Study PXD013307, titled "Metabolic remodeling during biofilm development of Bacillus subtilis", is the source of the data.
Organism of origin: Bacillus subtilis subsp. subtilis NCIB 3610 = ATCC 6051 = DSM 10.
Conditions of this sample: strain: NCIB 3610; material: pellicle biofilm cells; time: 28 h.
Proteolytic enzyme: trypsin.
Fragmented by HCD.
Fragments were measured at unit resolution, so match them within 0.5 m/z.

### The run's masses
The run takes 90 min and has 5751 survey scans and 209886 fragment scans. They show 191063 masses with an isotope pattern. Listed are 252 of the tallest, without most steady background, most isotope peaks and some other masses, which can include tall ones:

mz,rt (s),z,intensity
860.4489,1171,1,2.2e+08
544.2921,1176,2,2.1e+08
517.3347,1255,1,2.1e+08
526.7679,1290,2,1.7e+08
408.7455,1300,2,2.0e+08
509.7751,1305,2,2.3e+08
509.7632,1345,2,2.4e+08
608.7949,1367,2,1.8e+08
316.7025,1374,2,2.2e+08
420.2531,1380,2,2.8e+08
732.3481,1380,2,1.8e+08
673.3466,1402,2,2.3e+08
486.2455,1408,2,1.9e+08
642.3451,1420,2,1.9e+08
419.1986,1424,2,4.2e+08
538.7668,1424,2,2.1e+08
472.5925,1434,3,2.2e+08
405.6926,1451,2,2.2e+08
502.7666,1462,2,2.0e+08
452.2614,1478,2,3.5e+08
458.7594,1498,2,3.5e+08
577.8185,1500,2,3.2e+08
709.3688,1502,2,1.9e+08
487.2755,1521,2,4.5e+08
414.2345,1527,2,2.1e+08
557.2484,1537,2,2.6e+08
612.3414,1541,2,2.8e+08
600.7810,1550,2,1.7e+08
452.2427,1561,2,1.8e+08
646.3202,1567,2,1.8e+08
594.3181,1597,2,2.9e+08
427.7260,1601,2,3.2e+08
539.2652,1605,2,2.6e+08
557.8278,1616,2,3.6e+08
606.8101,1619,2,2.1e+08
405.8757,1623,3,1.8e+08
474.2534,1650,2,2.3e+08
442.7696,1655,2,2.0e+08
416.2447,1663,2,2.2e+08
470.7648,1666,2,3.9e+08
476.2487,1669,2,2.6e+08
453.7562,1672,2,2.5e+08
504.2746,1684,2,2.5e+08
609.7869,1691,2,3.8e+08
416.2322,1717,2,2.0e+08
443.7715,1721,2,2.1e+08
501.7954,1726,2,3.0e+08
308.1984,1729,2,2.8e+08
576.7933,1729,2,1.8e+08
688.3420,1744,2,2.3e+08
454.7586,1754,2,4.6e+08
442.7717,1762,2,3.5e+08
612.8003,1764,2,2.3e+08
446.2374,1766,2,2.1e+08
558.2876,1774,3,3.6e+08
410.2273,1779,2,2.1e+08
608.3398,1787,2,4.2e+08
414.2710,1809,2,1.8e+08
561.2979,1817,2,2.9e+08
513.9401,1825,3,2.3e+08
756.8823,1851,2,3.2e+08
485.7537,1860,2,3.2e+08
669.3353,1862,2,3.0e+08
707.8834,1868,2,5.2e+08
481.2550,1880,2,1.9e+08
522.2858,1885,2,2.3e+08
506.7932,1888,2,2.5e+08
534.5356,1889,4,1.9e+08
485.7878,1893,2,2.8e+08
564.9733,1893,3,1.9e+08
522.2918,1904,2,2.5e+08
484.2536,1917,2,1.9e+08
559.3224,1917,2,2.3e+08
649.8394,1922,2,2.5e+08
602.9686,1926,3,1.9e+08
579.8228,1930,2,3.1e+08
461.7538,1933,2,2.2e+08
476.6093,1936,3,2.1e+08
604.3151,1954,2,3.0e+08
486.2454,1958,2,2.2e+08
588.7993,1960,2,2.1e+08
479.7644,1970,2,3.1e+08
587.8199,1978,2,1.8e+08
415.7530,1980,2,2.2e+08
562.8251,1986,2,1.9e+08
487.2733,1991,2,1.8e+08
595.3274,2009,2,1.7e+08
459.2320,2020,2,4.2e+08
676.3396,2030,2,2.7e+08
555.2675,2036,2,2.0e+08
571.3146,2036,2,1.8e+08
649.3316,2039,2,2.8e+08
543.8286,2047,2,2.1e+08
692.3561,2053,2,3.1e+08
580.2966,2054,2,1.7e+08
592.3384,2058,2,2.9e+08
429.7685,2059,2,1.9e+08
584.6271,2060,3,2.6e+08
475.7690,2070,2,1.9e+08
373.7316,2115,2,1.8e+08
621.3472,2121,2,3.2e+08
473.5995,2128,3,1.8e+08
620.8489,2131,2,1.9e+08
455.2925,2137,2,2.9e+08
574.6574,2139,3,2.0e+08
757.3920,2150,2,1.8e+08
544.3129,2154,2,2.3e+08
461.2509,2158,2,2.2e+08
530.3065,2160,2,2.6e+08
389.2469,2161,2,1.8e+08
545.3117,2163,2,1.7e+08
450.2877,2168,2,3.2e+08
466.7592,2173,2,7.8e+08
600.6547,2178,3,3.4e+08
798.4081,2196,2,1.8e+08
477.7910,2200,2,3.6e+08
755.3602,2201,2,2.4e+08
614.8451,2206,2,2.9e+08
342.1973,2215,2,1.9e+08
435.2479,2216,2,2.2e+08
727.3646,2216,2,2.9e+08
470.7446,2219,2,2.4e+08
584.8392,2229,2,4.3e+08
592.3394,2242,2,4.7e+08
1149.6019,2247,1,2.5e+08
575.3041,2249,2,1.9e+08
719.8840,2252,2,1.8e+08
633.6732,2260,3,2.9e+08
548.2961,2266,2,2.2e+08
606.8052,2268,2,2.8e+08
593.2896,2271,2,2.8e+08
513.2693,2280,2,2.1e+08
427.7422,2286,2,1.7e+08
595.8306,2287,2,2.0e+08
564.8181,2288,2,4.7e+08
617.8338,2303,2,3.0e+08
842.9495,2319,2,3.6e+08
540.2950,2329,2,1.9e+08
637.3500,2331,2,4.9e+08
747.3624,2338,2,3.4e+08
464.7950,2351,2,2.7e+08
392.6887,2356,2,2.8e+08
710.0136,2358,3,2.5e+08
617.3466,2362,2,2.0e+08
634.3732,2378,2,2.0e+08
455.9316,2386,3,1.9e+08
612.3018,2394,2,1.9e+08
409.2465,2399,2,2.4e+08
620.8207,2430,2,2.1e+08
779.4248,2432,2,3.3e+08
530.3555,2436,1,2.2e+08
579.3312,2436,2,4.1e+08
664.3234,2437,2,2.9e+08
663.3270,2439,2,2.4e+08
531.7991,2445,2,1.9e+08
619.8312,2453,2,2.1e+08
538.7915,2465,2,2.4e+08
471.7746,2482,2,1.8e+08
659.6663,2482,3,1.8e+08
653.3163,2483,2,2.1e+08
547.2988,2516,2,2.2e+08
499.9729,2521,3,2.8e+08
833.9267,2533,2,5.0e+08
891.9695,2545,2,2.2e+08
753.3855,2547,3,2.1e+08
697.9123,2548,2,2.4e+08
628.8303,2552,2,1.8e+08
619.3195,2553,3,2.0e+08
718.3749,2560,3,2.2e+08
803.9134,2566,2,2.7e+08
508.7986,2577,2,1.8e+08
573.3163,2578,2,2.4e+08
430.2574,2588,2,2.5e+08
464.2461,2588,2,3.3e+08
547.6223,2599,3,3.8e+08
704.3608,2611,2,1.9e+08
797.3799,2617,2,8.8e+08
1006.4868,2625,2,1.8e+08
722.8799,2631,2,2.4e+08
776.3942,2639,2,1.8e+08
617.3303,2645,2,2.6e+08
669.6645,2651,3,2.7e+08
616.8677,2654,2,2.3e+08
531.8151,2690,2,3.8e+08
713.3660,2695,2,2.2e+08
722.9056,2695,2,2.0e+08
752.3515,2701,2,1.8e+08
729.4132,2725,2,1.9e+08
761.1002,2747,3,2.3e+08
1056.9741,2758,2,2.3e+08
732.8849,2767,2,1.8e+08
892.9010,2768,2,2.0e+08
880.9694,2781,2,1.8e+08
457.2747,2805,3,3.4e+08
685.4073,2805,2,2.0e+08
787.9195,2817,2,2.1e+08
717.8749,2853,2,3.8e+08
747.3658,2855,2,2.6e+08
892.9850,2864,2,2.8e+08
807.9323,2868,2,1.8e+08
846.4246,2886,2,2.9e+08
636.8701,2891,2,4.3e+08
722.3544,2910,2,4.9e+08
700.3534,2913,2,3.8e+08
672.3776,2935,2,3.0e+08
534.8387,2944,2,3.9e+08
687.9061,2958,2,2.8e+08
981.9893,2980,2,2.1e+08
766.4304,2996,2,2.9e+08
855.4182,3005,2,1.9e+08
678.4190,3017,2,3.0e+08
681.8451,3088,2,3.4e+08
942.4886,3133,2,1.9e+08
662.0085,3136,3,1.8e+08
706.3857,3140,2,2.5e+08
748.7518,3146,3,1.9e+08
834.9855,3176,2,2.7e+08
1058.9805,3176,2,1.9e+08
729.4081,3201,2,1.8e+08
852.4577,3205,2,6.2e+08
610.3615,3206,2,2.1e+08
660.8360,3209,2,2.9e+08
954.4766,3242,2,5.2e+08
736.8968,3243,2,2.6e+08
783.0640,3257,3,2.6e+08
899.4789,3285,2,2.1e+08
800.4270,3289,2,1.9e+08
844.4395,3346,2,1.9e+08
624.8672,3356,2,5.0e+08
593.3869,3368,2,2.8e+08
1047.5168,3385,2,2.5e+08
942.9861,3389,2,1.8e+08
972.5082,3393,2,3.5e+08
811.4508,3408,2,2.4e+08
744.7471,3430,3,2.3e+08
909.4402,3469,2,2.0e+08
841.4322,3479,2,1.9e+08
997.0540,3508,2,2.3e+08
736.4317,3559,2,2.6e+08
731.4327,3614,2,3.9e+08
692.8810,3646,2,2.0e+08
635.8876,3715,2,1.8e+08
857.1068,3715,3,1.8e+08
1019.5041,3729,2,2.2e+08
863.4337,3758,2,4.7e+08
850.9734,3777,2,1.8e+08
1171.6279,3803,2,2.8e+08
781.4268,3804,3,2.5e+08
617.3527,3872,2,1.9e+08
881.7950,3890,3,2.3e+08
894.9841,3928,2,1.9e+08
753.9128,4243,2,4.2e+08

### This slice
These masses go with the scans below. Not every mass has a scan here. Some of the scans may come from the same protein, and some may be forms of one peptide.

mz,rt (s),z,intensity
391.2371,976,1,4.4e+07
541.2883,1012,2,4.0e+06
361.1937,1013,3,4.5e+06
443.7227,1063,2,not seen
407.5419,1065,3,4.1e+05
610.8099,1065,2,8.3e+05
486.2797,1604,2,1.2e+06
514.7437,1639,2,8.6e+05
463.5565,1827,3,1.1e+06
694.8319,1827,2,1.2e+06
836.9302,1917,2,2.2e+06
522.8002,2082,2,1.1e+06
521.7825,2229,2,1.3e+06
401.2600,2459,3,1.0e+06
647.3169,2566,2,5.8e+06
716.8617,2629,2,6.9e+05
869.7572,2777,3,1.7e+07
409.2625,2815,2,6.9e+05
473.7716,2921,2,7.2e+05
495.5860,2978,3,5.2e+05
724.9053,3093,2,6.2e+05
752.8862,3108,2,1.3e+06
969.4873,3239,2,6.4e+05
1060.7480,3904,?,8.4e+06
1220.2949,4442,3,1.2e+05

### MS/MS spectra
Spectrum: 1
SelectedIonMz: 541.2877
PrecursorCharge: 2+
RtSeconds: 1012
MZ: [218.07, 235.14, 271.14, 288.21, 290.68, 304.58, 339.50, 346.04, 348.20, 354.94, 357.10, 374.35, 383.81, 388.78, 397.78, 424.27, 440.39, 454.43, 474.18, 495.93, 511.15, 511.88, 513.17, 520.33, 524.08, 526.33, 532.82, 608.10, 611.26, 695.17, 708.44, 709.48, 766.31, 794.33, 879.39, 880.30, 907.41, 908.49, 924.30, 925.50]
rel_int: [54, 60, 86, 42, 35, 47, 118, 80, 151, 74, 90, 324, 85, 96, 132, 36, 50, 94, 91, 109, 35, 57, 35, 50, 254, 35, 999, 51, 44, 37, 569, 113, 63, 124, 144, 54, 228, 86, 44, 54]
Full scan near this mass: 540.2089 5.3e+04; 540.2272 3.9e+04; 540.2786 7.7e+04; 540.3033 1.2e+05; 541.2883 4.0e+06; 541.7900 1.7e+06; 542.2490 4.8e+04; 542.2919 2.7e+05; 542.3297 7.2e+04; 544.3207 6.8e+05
Suggested sequence: C(cam)GRPHSVIR
Match confidence: 0.99
Runners-up: -
Ion assignments: 288.21 = y2, 474.18 = y4, 611.26 = y5, 708.44 = y6, 354.94 = y6^2+, 218.07 = b2, 374.35 = b3, 608.10 = b5, 695.17 = b6, 348.20 = b6^2+, 794.33 = b7, 397.78 = b7^2+, 907.41 = b8, 454.43 = b8^2+, 271.14 = y2-NH3, 357.10 = b3-NH3, 346.04 = a3, 766.31 = a7, 879.39 = a8, 709.48 = y6 iso1, 908.49 = b8 iso1

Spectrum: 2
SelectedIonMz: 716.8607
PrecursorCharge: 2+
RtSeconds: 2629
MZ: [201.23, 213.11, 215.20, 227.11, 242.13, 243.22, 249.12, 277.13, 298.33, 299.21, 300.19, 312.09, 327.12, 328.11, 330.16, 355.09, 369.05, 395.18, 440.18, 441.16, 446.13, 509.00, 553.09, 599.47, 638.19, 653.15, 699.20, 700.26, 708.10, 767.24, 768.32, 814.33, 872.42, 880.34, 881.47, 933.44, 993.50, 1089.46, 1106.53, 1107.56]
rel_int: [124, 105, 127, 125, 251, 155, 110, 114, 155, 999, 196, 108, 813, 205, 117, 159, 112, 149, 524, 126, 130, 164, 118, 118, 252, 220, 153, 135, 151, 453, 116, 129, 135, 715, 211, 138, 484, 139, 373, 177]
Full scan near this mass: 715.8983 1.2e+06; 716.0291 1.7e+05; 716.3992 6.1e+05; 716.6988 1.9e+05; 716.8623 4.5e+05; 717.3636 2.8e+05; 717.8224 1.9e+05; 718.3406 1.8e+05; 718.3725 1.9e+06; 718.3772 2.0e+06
Suggested sequence: YYLLIEENGYR
Match confidence: 0.99
Runners-up: -
Ion assignments: 395.18 = y3, 638.19 = y5, 767.24 = y6, 880.34 = y7, 993.50 = y8, 1106.53 = y9, 327.12 = b2, 440.18 = b3, 1089.46 = y9-NH3, 299.21 = a2, 708.10 = prec-H2O^2+, 441.16 = b3 iso1, 768.32 = y6 iso1, 881.47 = y7 iso1, 1107.56 = y9 iso1

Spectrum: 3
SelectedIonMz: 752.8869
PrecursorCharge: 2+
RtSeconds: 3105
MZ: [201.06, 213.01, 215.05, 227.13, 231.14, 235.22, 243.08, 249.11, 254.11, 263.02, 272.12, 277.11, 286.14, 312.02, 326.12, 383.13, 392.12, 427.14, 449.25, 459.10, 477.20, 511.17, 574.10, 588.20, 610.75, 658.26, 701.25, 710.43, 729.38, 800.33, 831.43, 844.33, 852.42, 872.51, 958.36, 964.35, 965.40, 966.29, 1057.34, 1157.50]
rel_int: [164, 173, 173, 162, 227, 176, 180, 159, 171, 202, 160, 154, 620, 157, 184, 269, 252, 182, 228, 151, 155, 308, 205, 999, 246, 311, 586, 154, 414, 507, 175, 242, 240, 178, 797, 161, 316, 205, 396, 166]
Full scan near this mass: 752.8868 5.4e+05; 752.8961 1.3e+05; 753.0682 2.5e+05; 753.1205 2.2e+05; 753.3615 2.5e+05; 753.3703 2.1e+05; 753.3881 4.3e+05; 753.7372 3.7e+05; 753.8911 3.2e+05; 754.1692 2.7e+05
Suggested sequence: SIFEDLVIPNSDR
Match confidence: 0.99
Runners-up: -
Ion assignments: 588.20 = y5, 701.25 = y6, 800.33 = y7, 1157.50 = y10, 201.06 = b2, 477.20 = b4, 272.12 = y2-H2O, 459.10 = b4-H2O, 574.10 = b5-H2O, 449.25 = a4

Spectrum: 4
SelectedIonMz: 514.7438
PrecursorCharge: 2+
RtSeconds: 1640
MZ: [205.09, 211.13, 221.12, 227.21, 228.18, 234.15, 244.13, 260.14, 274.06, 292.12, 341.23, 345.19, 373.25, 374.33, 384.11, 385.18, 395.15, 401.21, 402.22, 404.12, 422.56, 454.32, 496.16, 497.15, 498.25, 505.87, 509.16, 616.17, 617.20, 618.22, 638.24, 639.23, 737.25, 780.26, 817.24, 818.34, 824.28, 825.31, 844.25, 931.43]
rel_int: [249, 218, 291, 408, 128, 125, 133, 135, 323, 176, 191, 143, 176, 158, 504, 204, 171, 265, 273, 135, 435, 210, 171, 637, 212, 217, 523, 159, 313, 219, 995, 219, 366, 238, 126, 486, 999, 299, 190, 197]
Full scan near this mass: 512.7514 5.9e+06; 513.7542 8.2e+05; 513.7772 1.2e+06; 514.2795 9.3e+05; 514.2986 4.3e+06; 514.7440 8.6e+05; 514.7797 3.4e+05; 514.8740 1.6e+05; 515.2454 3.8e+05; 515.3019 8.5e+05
Suggested sequence: GFSVENGYR
Match confidence: 0.99
Runners-up: -
Ion assignments: 395.15 = y3, 509.16 = y4, 638.24 = y5, 737.25 = y6, 824.28 = y7, 205.09 = b2, 292.12 = b3, 274.06 = b3-H2O, 616.17 = b6-H2O, 617.20 = b6-NH3, 505.87 = prec-H2O^2+, 639.23 = y5 iso1, 825.31 = y7 iso1

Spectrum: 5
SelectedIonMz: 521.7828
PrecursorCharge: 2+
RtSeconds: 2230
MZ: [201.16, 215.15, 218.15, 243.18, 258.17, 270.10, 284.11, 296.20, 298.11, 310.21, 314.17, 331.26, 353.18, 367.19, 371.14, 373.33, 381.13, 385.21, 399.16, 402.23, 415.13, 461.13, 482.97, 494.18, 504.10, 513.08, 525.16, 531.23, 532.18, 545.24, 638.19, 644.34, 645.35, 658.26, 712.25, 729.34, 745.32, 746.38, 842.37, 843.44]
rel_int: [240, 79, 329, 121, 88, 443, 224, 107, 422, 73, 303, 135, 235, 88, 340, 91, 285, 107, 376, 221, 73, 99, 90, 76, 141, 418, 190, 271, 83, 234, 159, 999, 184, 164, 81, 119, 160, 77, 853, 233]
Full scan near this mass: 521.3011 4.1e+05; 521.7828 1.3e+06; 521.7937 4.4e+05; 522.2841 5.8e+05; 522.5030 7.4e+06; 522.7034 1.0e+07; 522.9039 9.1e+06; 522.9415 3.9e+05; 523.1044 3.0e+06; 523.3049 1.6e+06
Suggested sequence: SIGFIGGTYK
Match confidence: 0.75
Runners-up: -
Ion assignments: 310.21 = y2, 525.16 = y5, 638.19 = y6, 842.37 = y8, 201.16 = b2, 258.17 = b3, 513.08 = prec-H2O^2+, 843.44 = y8 iso1

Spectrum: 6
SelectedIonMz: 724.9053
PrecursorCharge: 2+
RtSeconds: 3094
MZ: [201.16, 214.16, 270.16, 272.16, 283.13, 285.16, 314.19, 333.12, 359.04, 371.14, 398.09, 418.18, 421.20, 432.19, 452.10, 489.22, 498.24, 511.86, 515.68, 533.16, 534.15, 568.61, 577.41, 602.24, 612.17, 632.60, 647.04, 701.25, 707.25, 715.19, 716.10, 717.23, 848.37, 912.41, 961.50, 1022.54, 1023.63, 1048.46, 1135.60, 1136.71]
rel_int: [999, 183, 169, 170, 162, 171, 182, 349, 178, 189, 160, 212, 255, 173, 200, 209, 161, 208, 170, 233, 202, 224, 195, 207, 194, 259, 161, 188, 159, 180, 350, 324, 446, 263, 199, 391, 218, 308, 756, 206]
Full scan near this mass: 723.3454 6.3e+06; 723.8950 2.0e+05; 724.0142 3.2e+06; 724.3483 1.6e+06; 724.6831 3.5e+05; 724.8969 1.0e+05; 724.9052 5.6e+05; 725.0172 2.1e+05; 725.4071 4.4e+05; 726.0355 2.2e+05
Suggested sequence: TVISSITDVTVWK
Match confidence: 0.99
Runners-up: -
Ion assignments: 333.12 = y2, 432.19 = y3, 533.16 = y4, 848.37 = y7, 961.50 = y8, 1048.46 = y9, 1135.60 = y10, 201.16 = b2, 314.19 = b3, 716.10 = prec-H2O^2+, 1136.71 = y10 iso1

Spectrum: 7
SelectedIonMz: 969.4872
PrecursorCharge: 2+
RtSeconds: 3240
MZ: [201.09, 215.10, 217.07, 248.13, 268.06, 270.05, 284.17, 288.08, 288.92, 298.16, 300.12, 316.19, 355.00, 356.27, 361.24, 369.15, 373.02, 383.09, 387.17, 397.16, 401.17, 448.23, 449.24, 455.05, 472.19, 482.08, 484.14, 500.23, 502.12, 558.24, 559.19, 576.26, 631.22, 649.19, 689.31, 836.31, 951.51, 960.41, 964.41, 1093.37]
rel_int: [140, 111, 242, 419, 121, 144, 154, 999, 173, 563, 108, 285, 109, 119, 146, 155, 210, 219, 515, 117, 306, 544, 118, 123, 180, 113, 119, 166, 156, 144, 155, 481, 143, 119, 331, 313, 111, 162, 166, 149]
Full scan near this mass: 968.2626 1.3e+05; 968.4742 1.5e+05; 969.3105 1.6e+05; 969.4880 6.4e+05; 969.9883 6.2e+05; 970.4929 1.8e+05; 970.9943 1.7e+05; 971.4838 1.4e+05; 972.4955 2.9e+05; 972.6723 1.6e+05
Suggested sequence: VSEALTEDEQFLQSLTK
Match confidence: 0.99
Runners-up: -
Ion assignments: 248.13 = y2, 361.24 = y3, 448.23 = y4, 576.26 = y5, 689.31 = y6, 836.31 = y7, 964.41 = y8, 316.19 = b3, 387.17 = b4, 500.23 = b5, 558.24 = y5-H2O, 559.19 = y5-NH3, 298.16 = b3-H2O, 369.15 = b4-H2O, 288.08 = a3, 472.19 = a5, 960.41 = prec-H2O^2+, 449.24 = y4 iso1

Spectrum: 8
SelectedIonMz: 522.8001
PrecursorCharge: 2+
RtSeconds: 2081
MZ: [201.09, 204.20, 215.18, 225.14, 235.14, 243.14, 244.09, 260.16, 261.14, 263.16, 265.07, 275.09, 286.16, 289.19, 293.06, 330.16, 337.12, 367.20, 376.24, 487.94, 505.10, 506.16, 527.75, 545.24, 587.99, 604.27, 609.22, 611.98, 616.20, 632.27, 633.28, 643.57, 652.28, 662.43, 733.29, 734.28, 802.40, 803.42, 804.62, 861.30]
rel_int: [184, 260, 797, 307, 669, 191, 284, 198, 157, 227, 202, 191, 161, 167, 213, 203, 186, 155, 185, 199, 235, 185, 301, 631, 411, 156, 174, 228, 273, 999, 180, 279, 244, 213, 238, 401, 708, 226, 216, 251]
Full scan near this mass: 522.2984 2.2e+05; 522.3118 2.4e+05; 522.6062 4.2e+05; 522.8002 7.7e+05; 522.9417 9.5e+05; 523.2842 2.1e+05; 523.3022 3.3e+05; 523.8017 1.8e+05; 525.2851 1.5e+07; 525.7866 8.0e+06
Suggested sequence: ELGLSPSTIK
Match confidence: 0.90
Runners-up: -
Ion assignments: 260.16 = y2, 545.24 = y5, 632.27 = y6, 802.40 = y8, 243.14 = b2, 225.14 = b2-H2O, 215.18 = a2, 633.28 = y6 iso1, 803.42 = y8 iso1

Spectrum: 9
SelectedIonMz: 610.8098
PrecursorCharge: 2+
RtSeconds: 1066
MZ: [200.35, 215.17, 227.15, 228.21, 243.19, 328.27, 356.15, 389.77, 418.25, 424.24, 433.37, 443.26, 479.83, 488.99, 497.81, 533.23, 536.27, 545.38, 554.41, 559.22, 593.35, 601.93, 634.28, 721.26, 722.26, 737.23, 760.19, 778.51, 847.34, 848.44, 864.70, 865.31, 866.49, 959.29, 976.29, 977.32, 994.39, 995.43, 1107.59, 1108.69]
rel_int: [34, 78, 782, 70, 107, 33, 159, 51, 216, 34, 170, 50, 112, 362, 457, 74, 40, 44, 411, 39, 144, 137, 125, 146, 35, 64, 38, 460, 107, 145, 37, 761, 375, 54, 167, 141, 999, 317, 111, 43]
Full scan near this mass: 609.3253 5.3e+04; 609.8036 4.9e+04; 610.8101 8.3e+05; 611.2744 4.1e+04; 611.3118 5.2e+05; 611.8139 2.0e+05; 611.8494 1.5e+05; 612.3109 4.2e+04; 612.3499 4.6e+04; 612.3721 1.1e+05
Suggested sequence: LLESGSTDRDK
Match confidence: 0.99
Runners-up: -
Ion assignments: 418.25 = y3, 533.23 = y4, 634.28 = y5, 721.26 = y6, 778.51 = y7, 389.77 = y7^2+, 865.31 = y8, 433.37 = y8^2+, 994.39 = y9, 497.81 = y9^2+, 1107.59 = y10, 554.41 = y10^2+, 227.15 = b2, 356.15 = b3, 443.26 = b4, 760.19 = y7-H2O, 847.34 = y8-H2O, 848.44 = y8-NH3, 424.24 = y8-H2O^2+, 545.38 = y10-H2O^2+, 328.27 = a3, 559.22 = a6, 601.93 = prec-H2O^2+, 722.26 = y6 iso1, 866.49 = y8 iso1, 995.43 = y9 iso1, 1108.69 = y10 iso1

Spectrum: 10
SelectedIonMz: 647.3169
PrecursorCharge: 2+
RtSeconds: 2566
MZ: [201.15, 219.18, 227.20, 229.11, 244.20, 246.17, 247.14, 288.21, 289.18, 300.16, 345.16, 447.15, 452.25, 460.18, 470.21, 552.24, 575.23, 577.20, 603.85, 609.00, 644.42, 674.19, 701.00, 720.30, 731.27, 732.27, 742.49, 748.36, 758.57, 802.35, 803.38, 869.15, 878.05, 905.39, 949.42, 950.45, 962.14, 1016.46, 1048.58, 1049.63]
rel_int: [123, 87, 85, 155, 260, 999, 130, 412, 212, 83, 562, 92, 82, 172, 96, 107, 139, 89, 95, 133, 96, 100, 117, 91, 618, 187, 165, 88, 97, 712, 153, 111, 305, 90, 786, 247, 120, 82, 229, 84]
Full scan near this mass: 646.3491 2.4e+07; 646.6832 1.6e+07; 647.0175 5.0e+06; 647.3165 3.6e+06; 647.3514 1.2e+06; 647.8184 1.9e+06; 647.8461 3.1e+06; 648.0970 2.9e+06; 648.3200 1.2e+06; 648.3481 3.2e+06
Suggested sequence: MNVFAGVDDVAR
Match confidence: 0.99
Runners-up: -
Ion assignments: 460.18 = y4, 575.23 = y5, 674.19 = y6, 731.27 = y7, 802.35 = y8, 949.42 = y9, 229.11 = b2-NH3 or y2-NH3, 246.17 = y2 or b2, 345.16 = y3 or b3, 1048.58 = y10 or b10, 732.27 = y7 iso1, 803.38 = y8 iso1, 950.45 = y9 iso1

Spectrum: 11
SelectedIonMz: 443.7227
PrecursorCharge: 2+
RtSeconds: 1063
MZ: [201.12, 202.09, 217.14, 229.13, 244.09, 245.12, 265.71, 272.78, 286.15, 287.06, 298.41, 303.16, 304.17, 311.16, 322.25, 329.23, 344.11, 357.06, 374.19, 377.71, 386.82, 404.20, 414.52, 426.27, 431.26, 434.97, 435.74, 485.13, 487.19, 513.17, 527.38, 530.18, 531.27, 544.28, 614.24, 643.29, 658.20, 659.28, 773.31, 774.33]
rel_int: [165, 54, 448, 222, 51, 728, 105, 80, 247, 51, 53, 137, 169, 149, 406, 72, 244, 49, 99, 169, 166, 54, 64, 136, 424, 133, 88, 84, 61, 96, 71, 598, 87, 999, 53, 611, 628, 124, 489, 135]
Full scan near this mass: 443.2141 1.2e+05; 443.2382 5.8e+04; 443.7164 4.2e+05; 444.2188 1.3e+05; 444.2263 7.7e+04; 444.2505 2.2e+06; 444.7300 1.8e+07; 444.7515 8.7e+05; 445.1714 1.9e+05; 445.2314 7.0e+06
Suggested sequence: not identified

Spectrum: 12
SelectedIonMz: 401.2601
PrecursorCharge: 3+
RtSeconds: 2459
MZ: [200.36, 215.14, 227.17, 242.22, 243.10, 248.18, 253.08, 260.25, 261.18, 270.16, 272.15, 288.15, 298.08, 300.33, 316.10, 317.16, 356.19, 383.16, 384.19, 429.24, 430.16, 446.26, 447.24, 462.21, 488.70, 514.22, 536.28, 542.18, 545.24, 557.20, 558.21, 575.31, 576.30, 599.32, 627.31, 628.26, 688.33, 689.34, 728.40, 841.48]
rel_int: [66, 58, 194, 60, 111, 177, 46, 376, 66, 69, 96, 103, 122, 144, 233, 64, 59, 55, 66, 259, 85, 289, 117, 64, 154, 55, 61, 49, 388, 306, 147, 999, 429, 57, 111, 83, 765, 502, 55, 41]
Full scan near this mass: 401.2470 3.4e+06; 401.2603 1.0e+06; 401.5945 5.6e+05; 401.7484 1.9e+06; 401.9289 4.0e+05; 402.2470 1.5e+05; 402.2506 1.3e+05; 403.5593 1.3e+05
Suggested sequence: IIRPFLTITK
Match confidence: 0.99
Runners-up: -
Ion assignments: 248.18 = y2, 575.31 = y5, 288.15 = y5^2+, 488.70 = y8^2+, 545.24 = y9^2+, 227.17 = b2, 383.16 = b3, 627.31 = b5, 841.48 = b7, 576.30 = y5 iso1

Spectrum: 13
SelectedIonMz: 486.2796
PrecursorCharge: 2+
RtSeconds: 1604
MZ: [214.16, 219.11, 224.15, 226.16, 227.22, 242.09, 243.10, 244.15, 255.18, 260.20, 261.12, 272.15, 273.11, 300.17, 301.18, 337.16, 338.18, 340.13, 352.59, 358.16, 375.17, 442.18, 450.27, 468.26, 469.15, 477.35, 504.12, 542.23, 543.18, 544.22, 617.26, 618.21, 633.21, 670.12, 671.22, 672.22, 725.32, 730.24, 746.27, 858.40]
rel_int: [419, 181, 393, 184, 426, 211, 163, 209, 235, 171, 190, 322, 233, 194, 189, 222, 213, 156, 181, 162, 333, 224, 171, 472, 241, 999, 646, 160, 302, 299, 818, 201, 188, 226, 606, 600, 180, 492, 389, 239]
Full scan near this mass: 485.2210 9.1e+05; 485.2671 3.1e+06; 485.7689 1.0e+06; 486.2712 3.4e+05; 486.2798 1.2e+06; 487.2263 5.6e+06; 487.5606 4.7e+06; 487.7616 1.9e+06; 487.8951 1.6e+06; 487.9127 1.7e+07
Suggested sequence: QLILENNK
Match confidence: 0.99
Runners-up: -
Ion assignments: 261.12 = y2, 375.17 = y3, 504.12 = y4, 617.26 = y5, 730.24 = y6, 242.09 = b2, 468.26 = b4, 358.16 = y3-NH3, 224.15 = b2-H2O, 337.16 = b3-H2O, 450.27 = b4-H2O, 214.16 = a2, 477.35 = prec-H2O^2+, 618.21 = y5 iso1

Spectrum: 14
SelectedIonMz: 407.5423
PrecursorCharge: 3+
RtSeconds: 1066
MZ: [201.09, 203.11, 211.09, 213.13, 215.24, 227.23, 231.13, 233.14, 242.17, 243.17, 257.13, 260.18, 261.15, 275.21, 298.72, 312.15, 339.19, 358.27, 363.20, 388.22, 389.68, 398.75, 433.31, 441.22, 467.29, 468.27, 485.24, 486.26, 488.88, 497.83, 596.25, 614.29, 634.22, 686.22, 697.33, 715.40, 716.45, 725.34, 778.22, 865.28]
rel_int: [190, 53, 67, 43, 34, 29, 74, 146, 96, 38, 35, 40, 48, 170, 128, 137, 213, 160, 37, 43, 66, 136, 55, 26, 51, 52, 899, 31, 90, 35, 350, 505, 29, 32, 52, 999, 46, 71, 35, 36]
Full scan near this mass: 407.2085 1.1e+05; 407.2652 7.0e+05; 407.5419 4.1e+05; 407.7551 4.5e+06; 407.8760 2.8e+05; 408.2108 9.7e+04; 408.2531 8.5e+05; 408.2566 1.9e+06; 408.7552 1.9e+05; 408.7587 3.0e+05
The same neutral mass as scan 9, at another charge and at about the same time. Shared peaks include that scan's b2, y5, y7^2+, y8, y8^2+ and y9^2+.
Suggested sequence: LLESGSTDRDK
Match confidence: 0.90
Runners-up: -
Ion assignments: 634.22 = y5, 389.68 = y7^2+, 865.28 = y8, 433.31 = y8^2+, 497.83 = y9^2+, 227.23 = b2, 488.88 = y9-H2O^2+, 339.19 = b3-NH3

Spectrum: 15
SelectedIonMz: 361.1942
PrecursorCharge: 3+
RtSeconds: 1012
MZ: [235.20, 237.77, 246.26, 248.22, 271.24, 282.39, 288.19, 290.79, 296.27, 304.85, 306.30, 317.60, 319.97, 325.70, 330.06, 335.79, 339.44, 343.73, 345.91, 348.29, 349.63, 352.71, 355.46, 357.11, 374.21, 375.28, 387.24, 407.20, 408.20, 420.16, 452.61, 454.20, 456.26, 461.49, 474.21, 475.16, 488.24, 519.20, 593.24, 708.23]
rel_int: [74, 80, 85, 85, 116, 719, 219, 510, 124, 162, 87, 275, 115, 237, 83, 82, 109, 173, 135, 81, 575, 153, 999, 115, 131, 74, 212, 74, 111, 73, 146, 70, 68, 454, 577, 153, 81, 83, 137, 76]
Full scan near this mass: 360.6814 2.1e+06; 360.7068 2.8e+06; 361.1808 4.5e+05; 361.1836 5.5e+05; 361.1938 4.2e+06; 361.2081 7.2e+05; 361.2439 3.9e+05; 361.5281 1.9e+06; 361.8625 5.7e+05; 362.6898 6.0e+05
Same neutral mass as scan 1, at another charge and at about the same time. Recurring here: scan 1's b3, b6^2+, y2, y4 and y6.
Suggested sequence: C(cam)GRPHSVIR
Match confidence: 0.99
Runners-up: -
Ion assignments: 288.19 = y2, 387.24 = y3, 474.21 = y4, 237.77 = y4^2+, 306.30 = y5^2+, 708.23 = y6, 461.49 = y8^2+, 374.21 = b3, 304.85 = b5^2+, 348.29 = b6^2+, 271.24 = y2-NH3, 456.26 = y4-H2O, 357.11 = b3-NH3, 355.46 = prec-H2O^3+, 475.16 = y4 iso1

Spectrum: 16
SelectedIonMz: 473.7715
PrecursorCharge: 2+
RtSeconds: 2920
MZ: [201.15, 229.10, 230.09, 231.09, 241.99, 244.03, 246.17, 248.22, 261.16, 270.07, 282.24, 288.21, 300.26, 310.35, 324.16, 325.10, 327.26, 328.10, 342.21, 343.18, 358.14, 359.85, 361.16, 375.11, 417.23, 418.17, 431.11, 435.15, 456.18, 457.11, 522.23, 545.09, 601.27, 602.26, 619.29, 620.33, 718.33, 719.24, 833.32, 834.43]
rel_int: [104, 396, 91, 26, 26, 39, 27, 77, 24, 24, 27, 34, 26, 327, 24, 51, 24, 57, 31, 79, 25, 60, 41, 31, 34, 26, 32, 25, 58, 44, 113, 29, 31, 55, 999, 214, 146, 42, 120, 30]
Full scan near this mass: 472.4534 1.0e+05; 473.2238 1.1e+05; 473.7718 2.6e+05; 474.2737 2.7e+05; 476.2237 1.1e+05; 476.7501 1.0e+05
Suggested sequence: LDVPSLFR
Match confidence: 0.98
Runners-up: -
Ion assignments: 435.15 = y3, 522.23 = y4, 619.29 = y5, 310.35 = y5^2+, 718.33 = y6, 833.32 = y7, 229.10 = b2, 328.10 = b3, 601.27 = y5-H2O, 602.26 = y5-NH3, 201.15 = a2, 300.26 = a3, 620.33 = y5 iso1, 719.24 = y6 iso1, 834.43 = y7 iso1

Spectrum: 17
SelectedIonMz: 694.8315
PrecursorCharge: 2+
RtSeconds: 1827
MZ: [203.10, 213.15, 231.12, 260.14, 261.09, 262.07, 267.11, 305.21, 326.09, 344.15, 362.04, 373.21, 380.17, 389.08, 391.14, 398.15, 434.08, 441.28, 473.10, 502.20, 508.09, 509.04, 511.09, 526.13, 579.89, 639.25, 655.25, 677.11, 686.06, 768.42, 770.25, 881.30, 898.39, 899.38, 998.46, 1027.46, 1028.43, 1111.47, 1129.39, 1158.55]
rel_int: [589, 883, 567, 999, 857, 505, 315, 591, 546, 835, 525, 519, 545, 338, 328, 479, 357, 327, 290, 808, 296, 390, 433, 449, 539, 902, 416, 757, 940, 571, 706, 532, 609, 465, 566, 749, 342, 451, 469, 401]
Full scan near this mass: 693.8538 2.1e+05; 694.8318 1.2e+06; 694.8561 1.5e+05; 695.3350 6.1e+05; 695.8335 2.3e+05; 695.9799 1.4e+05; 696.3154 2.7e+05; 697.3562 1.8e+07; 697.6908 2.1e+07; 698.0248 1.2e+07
Suggested sequence: ETMEQMHEIIK
Match confidence: 0.99
Runners-up: -
Ion assignments: 260.14 = y2, 373.21 = y3, 502.20 = y4, 639.25 = y5, 770.25 = y6, 898.39 = y7, 1027.46 = y8, 1158.55 = y9, 579.89 = y9^2+, 231.12 = b2, 362.04 = b3, 1129.39 = b9, 473.10 = b4-H2O, 203.10 = a2, 686.06 = prec-H2O^2+, 1028.43 = y8 iso1

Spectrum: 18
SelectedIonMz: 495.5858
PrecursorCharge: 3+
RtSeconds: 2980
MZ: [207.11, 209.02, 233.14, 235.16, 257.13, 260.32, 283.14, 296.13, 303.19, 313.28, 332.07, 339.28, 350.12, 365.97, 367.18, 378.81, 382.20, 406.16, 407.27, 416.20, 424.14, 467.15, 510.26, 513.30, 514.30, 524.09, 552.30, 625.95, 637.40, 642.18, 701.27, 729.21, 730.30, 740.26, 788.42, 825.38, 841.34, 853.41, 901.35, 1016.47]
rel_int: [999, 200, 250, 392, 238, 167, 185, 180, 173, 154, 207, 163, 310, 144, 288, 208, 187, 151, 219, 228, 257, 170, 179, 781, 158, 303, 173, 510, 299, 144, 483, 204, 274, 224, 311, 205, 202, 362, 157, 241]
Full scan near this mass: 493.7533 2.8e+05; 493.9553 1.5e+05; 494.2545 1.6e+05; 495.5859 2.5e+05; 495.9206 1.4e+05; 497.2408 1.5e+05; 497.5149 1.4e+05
Suggested sequence: AYFSDIYDHLLK
Match confidence: 0.99
Runners-up: -
Ion assignments: 260.32 = y2, 510.26 = y4, 313.28 = y5^2+, 788.42 = y6, 901.35 = y7, 1016.47 = y8, 552.30 = y9^2+, 625.95 = y10^2+, 235.16 = b2, 382.20 = b3, 207.11 = a2

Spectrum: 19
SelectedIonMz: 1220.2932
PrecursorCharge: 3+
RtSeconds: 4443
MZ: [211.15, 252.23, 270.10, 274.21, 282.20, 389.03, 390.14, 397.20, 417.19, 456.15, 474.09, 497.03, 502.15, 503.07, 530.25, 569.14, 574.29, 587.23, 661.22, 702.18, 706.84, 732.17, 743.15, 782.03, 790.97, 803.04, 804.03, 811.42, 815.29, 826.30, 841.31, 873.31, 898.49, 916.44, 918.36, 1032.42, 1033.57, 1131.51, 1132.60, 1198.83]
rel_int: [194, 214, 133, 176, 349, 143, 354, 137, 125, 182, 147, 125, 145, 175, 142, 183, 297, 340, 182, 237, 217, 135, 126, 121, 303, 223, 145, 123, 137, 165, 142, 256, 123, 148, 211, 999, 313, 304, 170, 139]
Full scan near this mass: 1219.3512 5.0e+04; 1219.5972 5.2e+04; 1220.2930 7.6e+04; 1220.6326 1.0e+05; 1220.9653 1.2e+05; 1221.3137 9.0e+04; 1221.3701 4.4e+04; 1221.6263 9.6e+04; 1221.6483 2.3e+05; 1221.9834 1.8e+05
Suggested sequence: LMSAAIDTLGDQLPTAFMIAADPIAVGC(cam)LQALNEK
Match confidence: 0.90
Runners-up: -
Ion assignments: 390.14 = y3, 503.07 = y4, 252.23 = y4^2+, 574.29 = y5, 815.29 = y7, 1032.42 = y9, 1131.51 = y10, 706.84 = y13^2+, 474.09 = b5, 587.23 = b6, 916.44 = b9, 873.31 = b17^2+, 456.15 = b5-H2O, 569.14 = b6-H2O, 898.49 = b9-H2O, 702.18 = b7 or y6, 1033.57 = y9 iso1, 1132.60 = y10 iso1

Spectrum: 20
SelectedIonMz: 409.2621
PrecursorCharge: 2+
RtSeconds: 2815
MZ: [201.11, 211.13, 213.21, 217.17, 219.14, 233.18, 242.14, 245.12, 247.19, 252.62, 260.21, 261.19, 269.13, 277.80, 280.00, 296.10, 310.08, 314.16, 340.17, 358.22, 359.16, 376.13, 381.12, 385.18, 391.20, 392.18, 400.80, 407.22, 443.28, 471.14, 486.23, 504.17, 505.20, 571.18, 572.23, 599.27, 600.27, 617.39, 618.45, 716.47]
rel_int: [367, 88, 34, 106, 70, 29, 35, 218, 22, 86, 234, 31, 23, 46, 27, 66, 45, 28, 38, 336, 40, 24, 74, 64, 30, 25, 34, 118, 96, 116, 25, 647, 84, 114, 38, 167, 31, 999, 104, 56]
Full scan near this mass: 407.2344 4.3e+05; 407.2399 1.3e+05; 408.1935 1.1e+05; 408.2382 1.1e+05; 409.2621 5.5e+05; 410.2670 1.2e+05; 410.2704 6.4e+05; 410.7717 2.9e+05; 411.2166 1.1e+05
Suggested sequence: TVLPFLK
Match confidence: 0.99
Runners-up: -
Ion assignments: 260.21 = y2, 407.22 = y3, 504.17 = y4, 252.62 = y4^2+, 617.39 = y5, 716.47 = y6, 201.11 = b2, 314.16 = b3, 242.14 = y2-H2O, 296.10 = b3-H2O, 505.20 = y4 iso1, 618.45 = y5 iso1

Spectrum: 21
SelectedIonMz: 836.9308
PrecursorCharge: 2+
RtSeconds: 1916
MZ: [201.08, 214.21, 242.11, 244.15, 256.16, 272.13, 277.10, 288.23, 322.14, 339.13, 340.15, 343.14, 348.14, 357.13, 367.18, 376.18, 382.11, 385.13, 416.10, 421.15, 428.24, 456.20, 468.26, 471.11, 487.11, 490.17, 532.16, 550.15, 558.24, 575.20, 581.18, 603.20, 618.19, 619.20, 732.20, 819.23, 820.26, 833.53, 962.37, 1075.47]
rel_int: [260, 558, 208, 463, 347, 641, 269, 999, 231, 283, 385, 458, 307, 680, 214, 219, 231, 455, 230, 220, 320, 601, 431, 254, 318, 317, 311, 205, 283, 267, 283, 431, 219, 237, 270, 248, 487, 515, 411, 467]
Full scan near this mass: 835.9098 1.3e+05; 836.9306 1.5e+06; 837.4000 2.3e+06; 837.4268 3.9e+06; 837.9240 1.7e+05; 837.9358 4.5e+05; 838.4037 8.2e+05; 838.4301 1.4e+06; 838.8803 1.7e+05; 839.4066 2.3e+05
Suggested sequence: QIDQLLESQNQTQK
Match confidence: 0.99
Runners-up: -
Ion assignments: 376.18 = y3, 618.19 = y5, 833.53 = y7, 962.37 = y8, 1075.47 = y9, 242.11 = b2, 357.13 = b3, 339.13 = b3-H2O, 340.15 = b3-NH3, 468.26 = b4-NH3, 581.18 = b5-NH3, 214.21 = a2

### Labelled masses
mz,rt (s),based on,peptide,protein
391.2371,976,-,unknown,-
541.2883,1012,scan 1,C(cam)GRPHSVIR,rpsN1
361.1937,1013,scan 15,C(cam)GRPHSVIR,rpsN1
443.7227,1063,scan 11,unknown,-
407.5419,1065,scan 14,LLESGSTDRDK,zpcW
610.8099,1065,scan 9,LLESGSTDRDK,zpcW
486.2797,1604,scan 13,QLILENNK,zpcW
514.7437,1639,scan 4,GFSVENGYR,ganR
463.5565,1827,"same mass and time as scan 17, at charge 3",ETMEQMHEIIK,zpcW
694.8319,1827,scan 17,ETMEQMHEIIK,zpcW
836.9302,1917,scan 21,QIDQLLESQNQTQK,zpcW
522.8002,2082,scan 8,ELGLSPSTIK,zpcW
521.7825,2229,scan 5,SIGFIGGTYK (uncertain),"ganR, if the peptide is right"
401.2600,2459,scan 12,IIRPFLTITK,tilS
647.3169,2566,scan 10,MNVFAGVDDVAR,zpcW
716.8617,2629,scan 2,YYLLIEENGYR,zpcW
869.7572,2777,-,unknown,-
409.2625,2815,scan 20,TVLPFLK,tilS
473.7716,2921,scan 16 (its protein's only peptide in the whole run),LDVPSLFR,tgl (rests on one peptide)
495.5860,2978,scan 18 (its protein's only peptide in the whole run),AYFSDIYDHLLK,yfjQ (rests on one peptide)
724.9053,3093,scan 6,TVISSITDVTVWK,zpcW
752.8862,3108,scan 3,SIFEDLVIPNSDR,tilS
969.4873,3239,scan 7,VSEALTEDEQFLQSLTK,tilS
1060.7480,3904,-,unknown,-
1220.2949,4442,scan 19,LMSAAIDTLGDQLPTAFMIAADPIAVGC(cam)LQALNEK,ganR

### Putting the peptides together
- Scans 2, 6, 8, 9, 10, 13, 14, 17 and 21: 8 peptides of HTH DNA-binding protein (zpcW, S5DQ32). These scans cover residues 1-22, 24-34, 73-85, 105-115, 120-144 and 158-165 of its 174 residues.
- Scans 3, 7, 12 and 20: 4 peptides of tRNA(Ile)-lysidine synthase (tilS, P37563). These scans cover residues 161-170, 203-209, 222-238 and 443-455 of its 472 residues.
- Scans 4 and 19: 2 peptides of HTH-type transcriptional regulator GanR (ganR, O07008). These scans cover residues 216-259 of its 330 residues. Scan 5 may belong here too.